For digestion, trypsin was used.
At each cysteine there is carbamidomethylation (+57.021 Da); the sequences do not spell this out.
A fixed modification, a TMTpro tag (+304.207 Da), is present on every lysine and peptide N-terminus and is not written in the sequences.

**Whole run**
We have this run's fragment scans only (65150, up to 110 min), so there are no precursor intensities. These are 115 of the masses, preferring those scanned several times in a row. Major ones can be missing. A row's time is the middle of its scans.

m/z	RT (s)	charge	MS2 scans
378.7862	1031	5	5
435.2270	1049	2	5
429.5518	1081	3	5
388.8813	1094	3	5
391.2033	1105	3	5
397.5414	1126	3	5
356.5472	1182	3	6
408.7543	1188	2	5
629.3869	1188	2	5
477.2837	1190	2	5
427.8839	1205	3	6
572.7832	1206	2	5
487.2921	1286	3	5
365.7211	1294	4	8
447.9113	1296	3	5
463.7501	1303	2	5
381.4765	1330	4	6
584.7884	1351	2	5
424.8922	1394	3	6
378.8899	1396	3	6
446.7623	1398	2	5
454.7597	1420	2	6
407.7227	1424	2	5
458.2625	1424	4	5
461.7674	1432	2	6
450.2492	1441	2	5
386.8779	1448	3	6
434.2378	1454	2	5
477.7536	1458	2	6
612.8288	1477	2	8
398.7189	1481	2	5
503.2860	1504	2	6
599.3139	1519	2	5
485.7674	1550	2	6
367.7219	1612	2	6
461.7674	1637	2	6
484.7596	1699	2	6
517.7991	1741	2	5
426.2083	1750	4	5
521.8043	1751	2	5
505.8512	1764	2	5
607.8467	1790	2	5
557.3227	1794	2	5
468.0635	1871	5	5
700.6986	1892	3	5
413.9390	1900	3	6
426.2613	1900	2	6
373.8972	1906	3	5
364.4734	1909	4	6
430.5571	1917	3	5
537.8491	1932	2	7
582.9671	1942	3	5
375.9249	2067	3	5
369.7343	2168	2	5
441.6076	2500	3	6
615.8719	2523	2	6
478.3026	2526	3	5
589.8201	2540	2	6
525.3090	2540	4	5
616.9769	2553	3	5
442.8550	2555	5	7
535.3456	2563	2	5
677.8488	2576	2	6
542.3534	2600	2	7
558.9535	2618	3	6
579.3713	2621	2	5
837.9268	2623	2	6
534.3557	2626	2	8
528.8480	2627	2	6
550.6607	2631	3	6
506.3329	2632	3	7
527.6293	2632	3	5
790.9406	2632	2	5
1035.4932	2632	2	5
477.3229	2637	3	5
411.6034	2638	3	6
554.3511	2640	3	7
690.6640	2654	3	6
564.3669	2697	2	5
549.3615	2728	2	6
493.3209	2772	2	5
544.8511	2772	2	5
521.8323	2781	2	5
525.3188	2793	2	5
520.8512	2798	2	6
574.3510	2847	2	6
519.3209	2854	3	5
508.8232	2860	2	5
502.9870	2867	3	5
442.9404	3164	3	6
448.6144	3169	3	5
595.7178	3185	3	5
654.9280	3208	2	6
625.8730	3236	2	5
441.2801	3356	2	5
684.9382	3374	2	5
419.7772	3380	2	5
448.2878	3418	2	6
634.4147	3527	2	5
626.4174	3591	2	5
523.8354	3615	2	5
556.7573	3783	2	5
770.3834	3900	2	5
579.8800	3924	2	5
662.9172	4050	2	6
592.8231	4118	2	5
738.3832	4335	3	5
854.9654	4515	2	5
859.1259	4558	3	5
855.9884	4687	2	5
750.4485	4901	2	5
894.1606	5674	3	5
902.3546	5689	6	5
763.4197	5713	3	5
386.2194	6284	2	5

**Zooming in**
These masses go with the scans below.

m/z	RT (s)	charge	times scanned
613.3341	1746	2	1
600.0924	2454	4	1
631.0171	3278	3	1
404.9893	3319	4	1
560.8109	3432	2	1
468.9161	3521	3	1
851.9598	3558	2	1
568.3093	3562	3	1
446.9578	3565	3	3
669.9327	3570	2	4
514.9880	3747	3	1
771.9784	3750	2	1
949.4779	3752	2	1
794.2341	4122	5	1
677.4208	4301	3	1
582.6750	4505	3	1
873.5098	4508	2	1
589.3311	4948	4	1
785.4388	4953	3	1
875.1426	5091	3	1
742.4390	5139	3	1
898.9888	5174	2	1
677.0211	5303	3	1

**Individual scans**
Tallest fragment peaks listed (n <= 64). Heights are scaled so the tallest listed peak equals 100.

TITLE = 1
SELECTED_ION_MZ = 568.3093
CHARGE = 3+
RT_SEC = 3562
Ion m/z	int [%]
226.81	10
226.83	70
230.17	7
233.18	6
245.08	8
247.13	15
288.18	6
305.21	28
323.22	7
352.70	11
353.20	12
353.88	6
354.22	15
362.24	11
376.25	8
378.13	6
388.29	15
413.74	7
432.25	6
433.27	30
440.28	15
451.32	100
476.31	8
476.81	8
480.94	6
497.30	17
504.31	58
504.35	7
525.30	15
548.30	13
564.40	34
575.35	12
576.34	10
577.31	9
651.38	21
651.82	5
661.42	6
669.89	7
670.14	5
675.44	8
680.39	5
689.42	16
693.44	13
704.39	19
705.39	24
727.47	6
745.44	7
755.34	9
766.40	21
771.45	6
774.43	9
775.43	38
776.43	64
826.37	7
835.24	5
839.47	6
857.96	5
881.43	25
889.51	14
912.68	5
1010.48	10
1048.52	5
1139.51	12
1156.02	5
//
Rank 1: QAFDDEELK
Probability: 99%
Other contenders: none
Fragment ions: 305.21 (cleaved tag), 378.13 (int FDD), 433.27 (b1), 451.32 (y1), 476.31 (a2), 504.31 (b2), 564.40 (y2), 651.38 (b3), 675.44 (y3-H2O), 693.44 (y3), 766.40 (b4), 881.43 (b5), 1010.48 (b6), 1139.51 (b7)

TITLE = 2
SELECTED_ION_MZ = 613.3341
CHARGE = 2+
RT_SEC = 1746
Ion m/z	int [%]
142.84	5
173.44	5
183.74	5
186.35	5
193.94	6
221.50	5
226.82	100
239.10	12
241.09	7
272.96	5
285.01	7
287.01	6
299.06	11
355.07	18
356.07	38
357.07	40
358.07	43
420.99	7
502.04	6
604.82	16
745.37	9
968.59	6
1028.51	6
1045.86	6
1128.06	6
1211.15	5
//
Rank 1: no confident match

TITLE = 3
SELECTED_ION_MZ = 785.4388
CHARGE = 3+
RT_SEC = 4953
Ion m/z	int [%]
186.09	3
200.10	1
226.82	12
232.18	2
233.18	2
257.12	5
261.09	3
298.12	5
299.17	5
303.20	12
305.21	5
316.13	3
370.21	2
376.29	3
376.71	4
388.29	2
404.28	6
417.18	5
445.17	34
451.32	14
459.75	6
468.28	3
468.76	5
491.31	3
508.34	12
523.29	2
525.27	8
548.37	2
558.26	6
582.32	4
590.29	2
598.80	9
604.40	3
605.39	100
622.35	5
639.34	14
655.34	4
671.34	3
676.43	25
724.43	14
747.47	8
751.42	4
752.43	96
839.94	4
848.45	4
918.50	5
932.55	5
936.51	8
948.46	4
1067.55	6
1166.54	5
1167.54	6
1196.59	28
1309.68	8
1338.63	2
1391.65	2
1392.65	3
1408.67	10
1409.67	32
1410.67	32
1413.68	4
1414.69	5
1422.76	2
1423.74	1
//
Rank 1: YNGLPSMEILGQAAPGK
Probability: 99%
Other contenders: none
Fragment ions: 186.09 (int GQ), 200.10 (int QA), 257.12 (int GQA), 261.09 (int ME), 298.12 (int PSM-H2O), 299.17 (int LGQ), 303.20 (y3²⁺), 305.21 (cleaved tag), 316.13 (int PSM), 370.21 (int LGQA), 445.17 (int PSME), 451.32 (y1), 468.28 (b1), 491.31 (y2-NH3), 508.34 (y2), 558.26 (int PSMEI), 582.32 (b2), 605.39 (y3), 639.34 (b3), 671.34 (int PSMEIL), 676.43 (y4), 724.43 (a4), 747.47 (y5), 752.43 (b4), 918.50 (b6-H2O), 932.55 (y7), 936.51 (b6), 1067.55 (b7), 1196.59 (b8), 1309.68 (b9), 1422.76 (b10)
Probably mixed in: VSMPEITAMMR [z=2] - 622.35 (b3), 848.45 (b5), 948.46 (y8), 1166.54 (y10)

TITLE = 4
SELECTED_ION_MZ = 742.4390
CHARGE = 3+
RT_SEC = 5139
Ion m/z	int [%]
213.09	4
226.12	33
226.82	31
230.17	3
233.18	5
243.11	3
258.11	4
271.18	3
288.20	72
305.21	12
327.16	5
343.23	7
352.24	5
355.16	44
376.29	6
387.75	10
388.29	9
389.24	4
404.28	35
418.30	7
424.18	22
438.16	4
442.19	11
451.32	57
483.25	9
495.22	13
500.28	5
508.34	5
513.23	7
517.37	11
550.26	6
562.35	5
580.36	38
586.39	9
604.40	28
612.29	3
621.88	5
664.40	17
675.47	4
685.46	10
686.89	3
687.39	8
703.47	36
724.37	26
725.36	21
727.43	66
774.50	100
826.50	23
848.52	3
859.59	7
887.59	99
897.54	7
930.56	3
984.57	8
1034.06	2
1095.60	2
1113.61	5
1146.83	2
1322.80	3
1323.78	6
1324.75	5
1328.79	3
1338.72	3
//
Rank 1: VLSVALPQESAVFEK
Probability: 99%
Other contenders: none
Fragment ions: 226.12 (int PQ), 258.11 (int QE), 305.21 (cleaved tag), 355.16 (int PQE), 376.29 (a1), 404.28 (b1), 442.19 (int PQES), 451.32 (y1), 513.23 (int PQESA), 517.37 (b2), 562.35 (y2-H2O), 580.36 (y2), 586.39 (b3-H2O), 604.40 (b3), 612.29 (int PQESAV), 675.47 (a4), 685.46 (b4-H2O), 703.47 (b4), 727.43 (y3), 774.50 (b5), 826.50 (y4), 859.59 (a6), 887.59 (b6), 897.54 (y5), 984.57 (y6), 1095.60 (y7-H2O), 1113.61 (y7), 1338.72 (y9)

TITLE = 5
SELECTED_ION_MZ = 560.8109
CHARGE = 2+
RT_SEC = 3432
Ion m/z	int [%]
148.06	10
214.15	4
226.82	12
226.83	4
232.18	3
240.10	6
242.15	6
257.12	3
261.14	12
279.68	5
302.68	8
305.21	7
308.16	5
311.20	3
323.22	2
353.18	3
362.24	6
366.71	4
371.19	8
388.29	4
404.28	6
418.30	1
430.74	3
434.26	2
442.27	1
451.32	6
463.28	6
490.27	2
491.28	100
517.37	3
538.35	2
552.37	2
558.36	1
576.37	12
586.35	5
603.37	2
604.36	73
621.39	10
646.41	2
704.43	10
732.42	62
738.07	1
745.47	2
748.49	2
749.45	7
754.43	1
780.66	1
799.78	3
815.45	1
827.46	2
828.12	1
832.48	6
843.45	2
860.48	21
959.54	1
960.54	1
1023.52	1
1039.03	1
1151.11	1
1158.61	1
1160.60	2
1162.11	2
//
Rank 1: GELQQLE
Probability: 90%
Other contenders: none
Fragment ions: 148.06 (y1), 214.15 (int LQ-CO), 242.15 (int LQ), 257.12 (int QQ), 261.14 (y2), 305.21 (cleaved tag), 362.24 (b1), 371.19 (y3-H2O), 463.28 (a2), 491.28 (b2), 576.37 (a3), 586.35 (b3-H2O), 604.36 (b3), 704.43 (a4), 732.42 (b4), 832.48 (a5), 843.45 (b5-NH3), 860.48 (b5)

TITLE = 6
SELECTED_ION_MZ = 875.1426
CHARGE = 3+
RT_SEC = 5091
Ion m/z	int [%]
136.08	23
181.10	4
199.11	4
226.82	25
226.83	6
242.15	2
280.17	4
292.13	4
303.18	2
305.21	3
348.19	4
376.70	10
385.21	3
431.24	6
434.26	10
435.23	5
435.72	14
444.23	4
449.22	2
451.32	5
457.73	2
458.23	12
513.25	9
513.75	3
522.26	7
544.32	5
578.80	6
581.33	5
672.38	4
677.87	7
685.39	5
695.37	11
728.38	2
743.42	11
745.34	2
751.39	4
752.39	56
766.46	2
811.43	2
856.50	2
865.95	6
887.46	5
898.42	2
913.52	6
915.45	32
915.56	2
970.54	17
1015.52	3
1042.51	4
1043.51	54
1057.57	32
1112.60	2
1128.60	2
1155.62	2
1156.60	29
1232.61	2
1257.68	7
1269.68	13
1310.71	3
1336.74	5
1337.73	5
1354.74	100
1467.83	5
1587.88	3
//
Rank 1: EFNGYQIIPTVSGGLAQIQQR
Probability: 99%
Other contenders: none
Fragment ions: 136.08 (imm Y), 181.10 (int PT-H2O), 199.11 (int PT), 242.15 (int QI), 292.13 (int YQ), 303.18 (y2), 305.21 (cleaved tag), 385.21 (int PTVS), 431.24 (y3), 434.26 (b1), 544.32 (y4), 581.33 (b2), 672.38 (y5), 677.87 (y13²⁺), 695.37 (b3), 743.42 (y6), 752.39 (b4), 856.50 (y7), 887.46 (a5), 898.42 (b5-NH3), 913.52 (y8), 915.45 (b5), 970.54 (y9), 1015.52 (a6), 1043.51 (b6), 1057.57 (y10), 1128.60 (a7), 1156.60 (b7), 1257.68 (y12), 1269.68 (b8), 1336.74 (y13-H2O), 1337.73 (y13-NH3), 1354.74 (y13), 1467.83 (y14)

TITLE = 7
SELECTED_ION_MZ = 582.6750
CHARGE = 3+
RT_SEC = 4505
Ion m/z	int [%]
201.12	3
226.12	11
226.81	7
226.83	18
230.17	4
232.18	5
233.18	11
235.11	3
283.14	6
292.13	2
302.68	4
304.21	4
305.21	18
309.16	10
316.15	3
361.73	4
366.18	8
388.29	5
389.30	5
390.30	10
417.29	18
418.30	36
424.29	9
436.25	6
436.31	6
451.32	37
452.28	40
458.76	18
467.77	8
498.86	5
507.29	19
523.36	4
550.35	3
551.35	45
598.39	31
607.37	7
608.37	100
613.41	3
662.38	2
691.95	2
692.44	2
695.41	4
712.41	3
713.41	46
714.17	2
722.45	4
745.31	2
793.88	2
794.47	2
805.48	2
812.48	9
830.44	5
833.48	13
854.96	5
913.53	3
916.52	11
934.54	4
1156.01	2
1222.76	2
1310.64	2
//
Rank 1: FVGPQTVDFK
Probability: 99%
Other contenders: none
Fragment ions: 201.12 (int TV), 226.12 (int PQ), 283.14 (int GPQ), 305.21 (cleaved tag), 316.15 (int TVD), 424.29 (a1), 451.32 (y1), 452.28 (b1), 523.36 (a2), 551.35 (b2), 598.39 (y2), 608.37 (b3), 695.41 (y3-H2O), 713.41 (y3), 794.47 (y4-H2O), 805.48 (a5), 812.48 (y4), 833.48 (b5), 913.53 (y5), 916.52 (b6-H2O), 934.54 (b6)

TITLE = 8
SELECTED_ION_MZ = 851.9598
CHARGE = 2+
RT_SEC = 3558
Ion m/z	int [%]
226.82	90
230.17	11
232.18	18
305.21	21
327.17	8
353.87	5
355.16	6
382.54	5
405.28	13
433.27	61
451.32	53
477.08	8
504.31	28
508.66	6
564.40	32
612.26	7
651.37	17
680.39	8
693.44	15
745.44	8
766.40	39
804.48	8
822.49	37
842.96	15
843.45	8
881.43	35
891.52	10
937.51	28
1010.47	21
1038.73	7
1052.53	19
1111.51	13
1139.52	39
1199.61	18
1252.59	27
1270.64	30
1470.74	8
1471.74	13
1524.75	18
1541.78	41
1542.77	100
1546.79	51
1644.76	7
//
Same neutral mass as scan 1, at another charge and at about the same time. Shared peaks include that scan's b3, b4, b5, b6, b7, y1, y2 and y3.
Rank 1: QAFDDEELK
Probability: 99%
Other contenders: none
Fragment ions: 305.21 (cleaved tag), 405.28 (a1), 433.27 (b1), 451.32 (y1), 504.31 (b2), 564.40 (y2), 651.37 (b3), 693.44 (y3), 766.40 (b4), 804.48 (y4-H2O), 822.49 (y4), 842.96 (parent-H2O²⁺), 843.45 (parent-NH3²⁺), 881.43 (b5), 937.51 (y5), 1010.47 (b6), 1052.53 (y6), 1111.51 (a7), 1139.52 (b7), 1199.61 (y7), 1252.59 (b8), 1270.64 (y8)

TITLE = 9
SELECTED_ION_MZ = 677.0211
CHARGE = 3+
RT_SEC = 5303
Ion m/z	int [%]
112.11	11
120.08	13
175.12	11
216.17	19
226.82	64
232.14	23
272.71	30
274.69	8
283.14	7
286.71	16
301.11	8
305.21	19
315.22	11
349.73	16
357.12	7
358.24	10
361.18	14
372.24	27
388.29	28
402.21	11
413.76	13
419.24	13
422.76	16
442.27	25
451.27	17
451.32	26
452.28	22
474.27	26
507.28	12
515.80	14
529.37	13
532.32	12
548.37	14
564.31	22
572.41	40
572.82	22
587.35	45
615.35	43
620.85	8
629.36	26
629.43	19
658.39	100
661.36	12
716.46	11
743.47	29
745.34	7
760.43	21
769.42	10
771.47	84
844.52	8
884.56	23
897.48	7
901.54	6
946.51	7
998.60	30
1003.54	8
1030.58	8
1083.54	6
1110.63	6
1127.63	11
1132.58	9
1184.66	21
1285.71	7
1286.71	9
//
Rank 1: FYPGQEGWVELPFR
Probability: 99%
Other contenders: none
Fragment ions: 120.08 (imm F), 175.12 (y1), 283.14 (int PGQ), 305.21 (cleaved tag), 402.21 (y3-NH3), 419.24 (y3), 452.28 (b1), 532.32 (y4), 587.35 (a2), 615.35 (b2), 661.36 (y5), 760.43 (y6), 769.42 (b4), 897.48 (b5), 946.51 (y7), 1003.54 (y8), 1083.54 (b7), 1132.58 (y9)

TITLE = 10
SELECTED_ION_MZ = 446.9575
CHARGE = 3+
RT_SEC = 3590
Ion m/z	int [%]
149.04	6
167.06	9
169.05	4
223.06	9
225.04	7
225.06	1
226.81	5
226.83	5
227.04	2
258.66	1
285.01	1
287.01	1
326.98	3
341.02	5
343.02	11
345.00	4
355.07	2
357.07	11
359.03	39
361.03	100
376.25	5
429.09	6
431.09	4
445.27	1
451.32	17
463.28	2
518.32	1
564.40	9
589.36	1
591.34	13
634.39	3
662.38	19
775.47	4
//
Rank 1: ASAGALLK
Probability: 99%
Other contenders: none
Fragment ions: 376.25 (b1), 445.27 (b2-H2O), 451.32 (y1), 463.28 (b2), 564.40 (y2), 591.34 (b4), 634.39 (a5), 662.38 (b5), 775.47 (b6)

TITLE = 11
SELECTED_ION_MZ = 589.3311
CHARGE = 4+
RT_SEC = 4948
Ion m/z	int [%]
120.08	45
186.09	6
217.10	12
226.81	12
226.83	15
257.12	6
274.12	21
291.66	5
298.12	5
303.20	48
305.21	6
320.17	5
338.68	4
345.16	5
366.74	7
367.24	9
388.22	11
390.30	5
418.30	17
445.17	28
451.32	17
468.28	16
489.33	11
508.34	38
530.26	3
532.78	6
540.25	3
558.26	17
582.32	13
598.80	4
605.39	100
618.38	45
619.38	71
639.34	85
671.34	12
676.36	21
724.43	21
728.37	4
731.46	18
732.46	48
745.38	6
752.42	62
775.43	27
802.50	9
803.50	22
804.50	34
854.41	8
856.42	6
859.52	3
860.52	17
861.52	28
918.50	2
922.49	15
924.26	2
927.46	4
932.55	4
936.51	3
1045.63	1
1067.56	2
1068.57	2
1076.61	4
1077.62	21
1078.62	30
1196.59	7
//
Same neutral mass as scan 3, at another charge and at about the same time. Recurring here: that scan's b6, b7, b8, y1, y2, y3, y3²⁺ and y7.
Rank 1: YNGLPSMEILGQAAPGK
Probability: 99%
Other contenders: none
Fragment ions: 257.12 (int GQA), 303.20 (y3²⁺), 305.21 (cleaved tag), 445.17 (int PSME), 451.32 (y1), 468.28 (b1), 508.34 (y2), 558.26 (int PSMEI), 582.32 (b2), 605.39 (y3), 639.34 (b3), 671.34 (int PSMEIL), 724.43 (a4), 752.42 (b4), 918.50 (b6-H2O), 932.55 (y7), 936.51 (b6), 1045.63 (y8), 1067.56 (b7), 1196.59 (b8)

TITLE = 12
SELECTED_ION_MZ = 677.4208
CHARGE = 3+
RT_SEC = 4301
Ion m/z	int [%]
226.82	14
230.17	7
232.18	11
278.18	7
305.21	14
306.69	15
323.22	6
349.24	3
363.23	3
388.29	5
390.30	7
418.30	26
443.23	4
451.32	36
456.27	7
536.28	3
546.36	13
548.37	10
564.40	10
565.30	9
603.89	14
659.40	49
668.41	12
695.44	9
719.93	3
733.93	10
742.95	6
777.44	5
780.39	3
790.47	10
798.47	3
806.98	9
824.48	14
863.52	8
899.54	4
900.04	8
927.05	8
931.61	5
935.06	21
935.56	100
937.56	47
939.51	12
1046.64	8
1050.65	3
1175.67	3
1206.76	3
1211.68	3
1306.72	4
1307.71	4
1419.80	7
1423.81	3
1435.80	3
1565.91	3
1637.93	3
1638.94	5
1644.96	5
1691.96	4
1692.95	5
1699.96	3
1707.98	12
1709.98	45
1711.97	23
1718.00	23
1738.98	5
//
Rank 1: LQLKDEMLK
Probability: 99%
Other contenders: none
Fragment ions: 305.21 (cleaved tag), 390.30 (a1), 418.30 (b1), 451.32 (y1), 546.36 (b2), 564.40 (y2), 603.89 (b5²⁺), 659.40 (b6-H2O²⁺), 668.41 (b6²⁺), 695.44 (y3), 733.93 (b7²⁺), 742.95 (y7²⁺), 790.47 (b8²⁺), 798.47 (y8-NH3²⁺), 806.98 (y8²⁺), 824.48 (y4), 939.51 (y5), 1206.76 (b5)

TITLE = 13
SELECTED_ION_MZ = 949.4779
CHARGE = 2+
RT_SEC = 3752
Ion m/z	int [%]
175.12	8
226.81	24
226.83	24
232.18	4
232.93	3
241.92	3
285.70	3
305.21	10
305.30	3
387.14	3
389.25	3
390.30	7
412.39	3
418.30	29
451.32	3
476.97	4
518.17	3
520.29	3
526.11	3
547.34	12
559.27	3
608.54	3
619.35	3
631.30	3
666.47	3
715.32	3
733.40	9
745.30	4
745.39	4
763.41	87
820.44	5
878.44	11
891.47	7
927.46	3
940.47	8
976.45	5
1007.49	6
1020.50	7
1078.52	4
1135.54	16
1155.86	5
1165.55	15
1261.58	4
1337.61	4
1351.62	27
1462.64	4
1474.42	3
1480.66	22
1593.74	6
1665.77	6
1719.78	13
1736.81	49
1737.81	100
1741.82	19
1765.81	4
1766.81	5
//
Rank 1: LEGESAEDGSVMTLR
Probability: 99%
Other contenders: none
Fragment ions: 175.12 (y1), 305.21 (cleaved tag), 389.25 (y3), 390.30 (a1), 418.30 (b1), 520.29 (y4), 547.34 (b2), 619.35 (y5), 733.40 (b4), 763.41 (y7), 820.44 (b5), 878.44 (y8), 891.47 (b6), 940.47 (parent-H2O²⁺), 1007.49 (y9), 1020.50 (b7), 1078.52 (y10), 1135.54 (b8), 1165.55 (y11), 1261.58 (b10-H2O), 1351.62 (y13), 1462.64 (y14-H2O), 1480.66 (y14)

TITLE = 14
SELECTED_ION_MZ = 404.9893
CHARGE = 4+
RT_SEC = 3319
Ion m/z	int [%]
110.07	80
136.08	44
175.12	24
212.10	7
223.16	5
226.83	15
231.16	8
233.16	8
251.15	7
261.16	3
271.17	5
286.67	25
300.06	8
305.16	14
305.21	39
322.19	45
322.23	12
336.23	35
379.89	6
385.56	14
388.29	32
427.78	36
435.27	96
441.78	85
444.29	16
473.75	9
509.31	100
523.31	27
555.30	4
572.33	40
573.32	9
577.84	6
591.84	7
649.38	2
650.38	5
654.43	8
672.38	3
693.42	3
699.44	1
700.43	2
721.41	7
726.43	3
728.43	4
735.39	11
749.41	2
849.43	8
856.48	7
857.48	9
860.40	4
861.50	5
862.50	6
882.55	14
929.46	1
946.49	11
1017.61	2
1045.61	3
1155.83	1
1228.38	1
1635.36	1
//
Rank 1: RPLPNYHLFR
Probability: 99%
Other contenders: none
Fragment ions: 110.07 (imm H), 136.08 (imm Y), 175.12 (y1), 212.10 (int PN), 223.16 (int HL-CO), 231.16 (b1²⁺), 233.16 (int LF-CO), 251.15 (int HL), 261.16 (int LF), 271.17 (b2-NH3²⁺), 286.67 (y4²⁺), 305.16 (y2-NH3), 305.21 (cleaved tag), 322.19 (y2), 336.23 (b3²⁺), 435.27 (y3), 441.78 (b5²⁺), 473.75 (y7²⁺), 523.31 (b6²⁺), 555.30 (y4-NH3), 572.33 (y4), 591.84 (b7²⁺), 654.43 (b3-NH3), 735.39 (y5), 849.43 (y6), 882.55 (b5), 929.46 (y7-NH3), 946.49 (y7), 1017.61 (a6), 1045.61 (b6)

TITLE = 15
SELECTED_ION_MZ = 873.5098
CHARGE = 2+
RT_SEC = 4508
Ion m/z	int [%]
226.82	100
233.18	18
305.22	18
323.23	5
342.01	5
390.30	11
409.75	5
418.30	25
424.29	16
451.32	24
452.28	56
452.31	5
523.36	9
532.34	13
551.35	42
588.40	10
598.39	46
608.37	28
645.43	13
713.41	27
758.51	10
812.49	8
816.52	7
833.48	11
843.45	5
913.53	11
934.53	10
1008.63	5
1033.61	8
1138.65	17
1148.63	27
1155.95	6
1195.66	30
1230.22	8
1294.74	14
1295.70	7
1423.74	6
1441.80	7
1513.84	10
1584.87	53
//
Same neutral mass as scan 7, in a different charge state and at about the same time. Shared peaks include that scan's b3, b5, b6, y1, y2, y3, y4 and y5.
Rank 1: FVGPQTVDFK
Probability: 99%
Other contenders: none
Fragment ions: 305.22 (cleaved tag), 424.29 (a1), 451.32 (y1), 452.28 (b1), 523.36 (a2), 551.35 (b2), 598.39 (y2), 608.37 (b3), 713.41 (y3), 812.49 (y4), 833.48 (b5), 913.53 (y5), 934.53 (b6), 1033.61 (b7), 1138.65 (y7), 1148.63 (b8), 1195.66 (y8), 1294.74 (y9), 1295.70 (b9)

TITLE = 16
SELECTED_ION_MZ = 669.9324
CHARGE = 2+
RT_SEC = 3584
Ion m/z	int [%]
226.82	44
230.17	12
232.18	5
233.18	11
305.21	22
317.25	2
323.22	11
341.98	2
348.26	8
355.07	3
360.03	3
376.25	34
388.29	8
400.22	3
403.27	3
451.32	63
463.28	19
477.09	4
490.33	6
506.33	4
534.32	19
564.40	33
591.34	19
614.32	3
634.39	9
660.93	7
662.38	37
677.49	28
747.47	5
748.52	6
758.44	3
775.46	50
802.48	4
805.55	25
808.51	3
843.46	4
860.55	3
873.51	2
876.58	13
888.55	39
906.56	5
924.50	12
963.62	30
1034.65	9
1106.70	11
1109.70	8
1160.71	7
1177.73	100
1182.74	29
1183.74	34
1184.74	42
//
The same neutral mass as scan 10, at another charge and at about the same time. Recurring here: scan 10's b1, b2, b4, b5, b6, y1 and y2.
Rank 1: ASAGALLK
Probability: 99%
Other contenders: none
Fragment ions: 305.21 (cleaved tag), 348.26 (a1), 376.25 (b1), 451.32 (y1), 463.28 (b2), 506.33 (a3), 534.32 (b3), 564.40 (y2), 591.34 (b4), 634.39 (a5), 660.93 (parent-H2O²⁺), 662.38 (b5), 677.49 (y3), 747.47 (a6), 748.52 (y4), 775.46 (b6), 805.55 (y5), 860.55 (a7), 876.58 (y6), 888.55 (b7), 963.62 (y7)

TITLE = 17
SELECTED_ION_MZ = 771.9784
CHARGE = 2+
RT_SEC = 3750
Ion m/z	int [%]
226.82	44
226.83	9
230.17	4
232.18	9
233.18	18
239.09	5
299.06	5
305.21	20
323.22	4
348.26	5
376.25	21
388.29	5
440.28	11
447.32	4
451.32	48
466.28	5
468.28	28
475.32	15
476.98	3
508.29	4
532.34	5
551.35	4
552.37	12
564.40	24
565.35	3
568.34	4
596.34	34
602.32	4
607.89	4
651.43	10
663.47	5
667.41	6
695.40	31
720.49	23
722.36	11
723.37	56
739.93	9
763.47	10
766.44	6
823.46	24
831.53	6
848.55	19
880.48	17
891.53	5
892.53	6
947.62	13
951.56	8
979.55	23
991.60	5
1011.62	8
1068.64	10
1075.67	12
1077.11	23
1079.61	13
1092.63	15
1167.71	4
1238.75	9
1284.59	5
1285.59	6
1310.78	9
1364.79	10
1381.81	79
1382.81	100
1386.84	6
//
Rank 1: YQVQGVLK
Probability: 99%
Other contenders: none
Fragment ions: 305.21 (cleaved tag), 440.28 (a1), 451.32 (y1), 468.28 (b1), 564.40 (y2), 568.34 (a2), 596.34 (b2), 663.47 (y3), 667.41 (a3), 695.40 (b3), 720.49 (y4), 763.47 (parent-NH3²⁺), 823.46 (b4), 831.53 (y5-NH3), 848.55 (y5), 880.48 (b5), 947.62 (y6), 951.56 (a6), 979.55 (b6), 1075.67 (y7), 1092.63 (b7)

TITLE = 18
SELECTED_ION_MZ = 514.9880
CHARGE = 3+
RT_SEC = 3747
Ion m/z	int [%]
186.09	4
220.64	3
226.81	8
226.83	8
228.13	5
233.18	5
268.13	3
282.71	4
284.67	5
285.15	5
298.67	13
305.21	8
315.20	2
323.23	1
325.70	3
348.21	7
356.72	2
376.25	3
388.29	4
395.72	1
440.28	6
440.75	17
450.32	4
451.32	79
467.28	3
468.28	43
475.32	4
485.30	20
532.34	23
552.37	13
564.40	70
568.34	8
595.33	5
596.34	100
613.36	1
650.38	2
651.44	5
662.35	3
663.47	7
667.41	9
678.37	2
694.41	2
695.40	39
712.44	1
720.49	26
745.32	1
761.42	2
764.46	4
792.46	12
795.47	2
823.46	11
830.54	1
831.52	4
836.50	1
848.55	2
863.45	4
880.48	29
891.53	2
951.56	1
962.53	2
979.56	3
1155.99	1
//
Same neutral mass as scan 17, in a different charge state and at about the same time. The peaks in common include that scan's b4, b5, b6, y1, y2, y3, y4 and y5.
Rank 1: YQVQGVLK
Probability: 99%
Other contenders: none
Fragment ions: 186.09 (int QG), 228.13 (int QV), 282.71 (y2²⁺), 285.15 (int VQG), 305.21 (cleaved tag), 440.28 (a1), 451.32 (y1), 468.28 (b1), 564.40 (y2), 568.34 (a2), 596.34 (b2), 663.47 (y3), 667.41 (a3), 678.37 (b3-NH3), 695.40 (b3), 720.49 (y4), 795.47 (a4), 823.46 (b4), 831.52 (y5-NH3), 848.55 (y5), 863.45 (b5-NH3), 880.48 (b5), 951.56 (a6), 962.53 (b6-NH3), 979.56 (b6)
Probably mixed in: AVGPYVVTK [z=3] - 475.32 (b2), 532.34 (b3), 552.37 (y2), 651.44 (y3), 792.46 (b5), 891.53 (b6)

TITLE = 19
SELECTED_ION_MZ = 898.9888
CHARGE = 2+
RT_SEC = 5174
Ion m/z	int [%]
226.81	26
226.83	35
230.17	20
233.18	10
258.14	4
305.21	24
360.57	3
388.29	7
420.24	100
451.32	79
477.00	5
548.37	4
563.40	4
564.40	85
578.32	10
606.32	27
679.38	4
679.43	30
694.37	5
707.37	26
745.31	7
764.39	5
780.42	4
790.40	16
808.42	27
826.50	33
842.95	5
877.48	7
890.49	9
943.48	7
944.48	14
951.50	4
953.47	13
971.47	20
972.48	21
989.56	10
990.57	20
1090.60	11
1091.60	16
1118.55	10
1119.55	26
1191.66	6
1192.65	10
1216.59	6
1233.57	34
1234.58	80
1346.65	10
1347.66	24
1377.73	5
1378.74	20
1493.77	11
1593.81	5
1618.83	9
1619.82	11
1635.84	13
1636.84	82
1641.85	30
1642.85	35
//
Rank 1: DWTTYFDIK
Probability: 99%
Other contenders: none
Fragment ions: 305.21 (cleaved tag), 420.24 (b1), 451.32 (y1), 564.40 (y2), 578.32 (a2), 606.32 (b2), 679.43 (y3), 707.37 (b3), 780.42 (a4), 790.40 (b4-H2O), 808.42 (b4), 826.50 (y4), 943.48 (a5), 953.47 (b5-H2O), 971.47 (b5), 972.48 (b5 M+1), 989.56 (y5), 1090.60 (y6), 1118.55 (b6), 1191.66 (y7), 1233.57 (b7), 1346.65 (b8), 1377.73 (y8)

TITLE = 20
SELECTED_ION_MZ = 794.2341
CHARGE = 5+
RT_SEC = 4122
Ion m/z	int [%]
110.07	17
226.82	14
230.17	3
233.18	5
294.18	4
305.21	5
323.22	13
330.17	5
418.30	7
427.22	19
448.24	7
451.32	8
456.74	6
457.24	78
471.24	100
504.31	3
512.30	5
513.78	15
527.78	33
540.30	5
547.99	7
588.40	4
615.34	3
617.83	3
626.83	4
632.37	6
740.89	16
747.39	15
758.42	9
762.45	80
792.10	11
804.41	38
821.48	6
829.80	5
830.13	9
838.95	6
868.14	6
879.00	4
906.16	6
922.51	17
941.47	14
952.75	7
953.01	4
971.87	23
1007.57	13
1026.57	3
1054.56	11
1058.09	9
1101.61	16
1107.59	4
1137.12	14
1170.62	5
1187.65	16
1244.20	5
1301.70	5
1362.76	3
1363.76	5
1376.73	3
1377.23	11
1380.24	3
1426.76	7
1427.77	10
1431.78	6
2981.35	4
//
Rank 1: unidentified

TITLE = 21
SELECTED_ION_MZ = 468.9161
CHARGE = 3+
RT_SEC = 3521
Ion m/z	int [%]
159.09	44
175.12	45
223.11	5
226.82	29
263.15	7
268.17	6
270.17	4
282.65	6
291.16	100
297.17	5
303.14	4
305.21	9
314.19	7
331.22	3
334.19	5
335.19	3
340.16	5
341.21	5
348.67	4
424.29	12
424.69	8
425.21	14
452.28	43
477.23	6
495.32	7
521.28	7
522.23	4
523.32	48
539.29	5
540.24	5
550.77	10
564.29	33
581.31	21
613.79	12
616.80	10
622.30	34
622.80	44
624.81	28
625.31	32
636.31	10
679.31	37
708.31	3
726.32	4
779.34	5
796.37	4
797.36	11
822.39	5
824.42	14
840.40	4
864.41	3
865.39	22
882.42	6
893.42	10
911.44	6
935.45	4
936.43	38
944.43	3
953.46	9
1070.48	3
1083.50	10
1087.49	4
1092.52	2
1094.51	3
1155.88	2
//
Rank 1: FAWDSYRR
Probability: 99%
Other contenders: none
Fragment ions: 159.09 (imm W), 175.12 (y1), 282.65 (y4-NH3²⁺), 291.16 (y4²⁺), 305.21 (cleaved tag), 314.19 (y2-NH3), 331.22 (y2), 340.16 (y5-NH3²⁺), 348.67 (y5²⁺), 424.29 (a1), 452.28 (b1), 477.23 (y7²⁺), 495.32 (a2), 522.23 (int DSYR), 523.32 (b2), 564.29 (y4-NH3), 581.31 (y4), 679.31 (y5-NH3), 824.42 (b4), 864.41 (y6-H2O), 865.39 (y6-NH3), 882.42 (y6), 935.45 (y7-H2O), 936.43 (y7-NH3), 953.46 (y7)

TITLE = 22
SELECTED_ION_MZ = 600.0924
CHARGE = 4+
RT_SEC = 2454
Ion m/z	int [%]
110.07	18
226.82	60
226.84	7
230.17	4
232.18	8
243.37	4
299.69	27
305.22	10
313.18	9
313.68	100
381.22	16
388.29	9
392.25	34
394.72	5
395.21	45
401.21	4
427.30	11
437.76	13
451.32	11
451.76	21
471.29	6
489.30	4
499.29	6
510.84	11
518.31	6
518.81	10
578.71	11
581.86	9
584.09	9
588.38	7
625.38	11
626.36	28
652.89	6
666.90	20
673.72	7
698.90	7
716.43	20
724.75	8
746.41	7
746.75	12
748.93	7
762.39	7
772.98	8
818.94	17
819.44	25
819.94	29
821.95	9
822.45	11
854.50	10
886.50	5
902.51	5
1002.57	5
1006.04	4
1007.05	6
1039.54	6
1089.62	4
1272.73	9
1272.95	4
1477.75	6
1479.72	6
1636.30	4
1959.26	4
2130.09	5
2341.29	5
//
Rank 1: SPHYIVM(+15.99)NDKKH
Probability: 99%
Other contenders: none
Fragment ions: 110.07 (imm H), 305.22 (cleaved tag), 313.68 (b3²⁺), 392.25 (b1), 395.21 (b4²⁺), 451.76 (b5²⁺), 471.29 (b2-H2O), 489.30 (b2), 499.29 (y7³⁺), 510.84 (y3²⁺), 584.09 (parent-CH4SO⁴⁺), 588.38 (y2), 625.38 (y5²⁺), 626.36 (b3), 666.90 (y6-CH4SO²⁺), 698.90 (y6²⁺), 854.50 (y9-CH4SO²⁺), 886.50 (y9²⁺), 902.51 (b5)

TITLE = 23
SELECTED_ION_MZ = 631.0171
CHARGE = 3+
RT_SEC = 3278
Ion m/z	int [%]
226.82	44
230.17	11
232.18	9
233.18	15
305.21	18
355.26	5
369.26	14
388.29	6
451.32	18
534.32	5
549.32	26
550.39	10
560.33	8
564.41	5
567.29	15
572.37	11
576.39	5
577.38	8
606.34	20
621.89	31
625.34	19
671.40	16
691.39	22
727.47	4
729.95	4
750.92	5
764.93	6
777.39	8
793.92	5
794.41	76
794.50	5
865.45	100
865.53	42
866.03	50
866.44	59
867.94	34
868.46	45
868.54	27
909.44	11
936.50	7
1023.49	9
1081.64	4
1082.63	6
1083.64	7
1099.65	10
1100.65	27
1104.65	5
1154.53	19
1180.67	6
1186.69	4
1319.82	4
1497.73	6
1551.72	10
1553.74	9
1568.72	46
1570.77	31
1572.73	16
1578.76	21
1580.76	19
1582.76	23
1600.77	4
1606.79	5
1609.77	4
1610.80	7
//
Rank 1: KMNDNLGFSTR
Probability: 99%
Other contenders: none
Fragment ions: 305.21 (cleaved tag), 369.26 (b1²⁺), 549.32 (b4²⁺), 567.29 (y5), 606.34 (b5²⁺), 625.34 (parent-NH3³⁺), 691.39 (b7²⁺), 764.93 (b8²⁺), 777.39 (y7-NH3), 794.41 (y7), 909.44 (y8), 1023.49 (y9), 1154.53 (y10)

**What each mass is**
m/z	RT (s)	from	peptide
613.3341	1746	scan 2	not assigned
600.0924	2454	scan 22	SPHYIVM(+15.99)NDKKH
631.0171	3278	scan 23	KMNDNLGFSTR
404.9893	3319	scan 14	RPLPNYHLFR
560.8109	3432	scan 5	GELQQLE
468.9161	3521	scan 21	FAWDSYRR
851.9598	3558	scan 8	QAFDDEELK
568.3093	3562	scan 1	QAFDDEELK
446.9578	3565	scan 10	ASAGALLK
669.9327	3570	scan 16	ASAGALLK
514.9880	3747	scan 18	YQVQGVLK
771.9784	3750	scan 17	YQVQGVLK
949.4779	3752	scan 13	LEGESAEDGSVMTLR
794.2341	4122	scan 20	not assigned
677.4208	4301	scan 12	LQLKDEMLK
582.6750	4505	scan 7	FVGPQTVDFK
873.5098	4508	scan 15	FVGPQTVDFK
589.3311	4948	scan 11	YNGLPSMEILGQAAPGK
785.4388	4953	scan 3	YNGLPSMEILGQAAPGK
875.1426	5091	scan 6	EFNGYQIIPTVSGGLAQIQQR
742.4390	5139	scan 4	VLSVALPQESAVFEK
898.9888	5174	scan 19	DWTTYFDIK
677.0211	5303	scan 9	FYPGQEGWVELPFR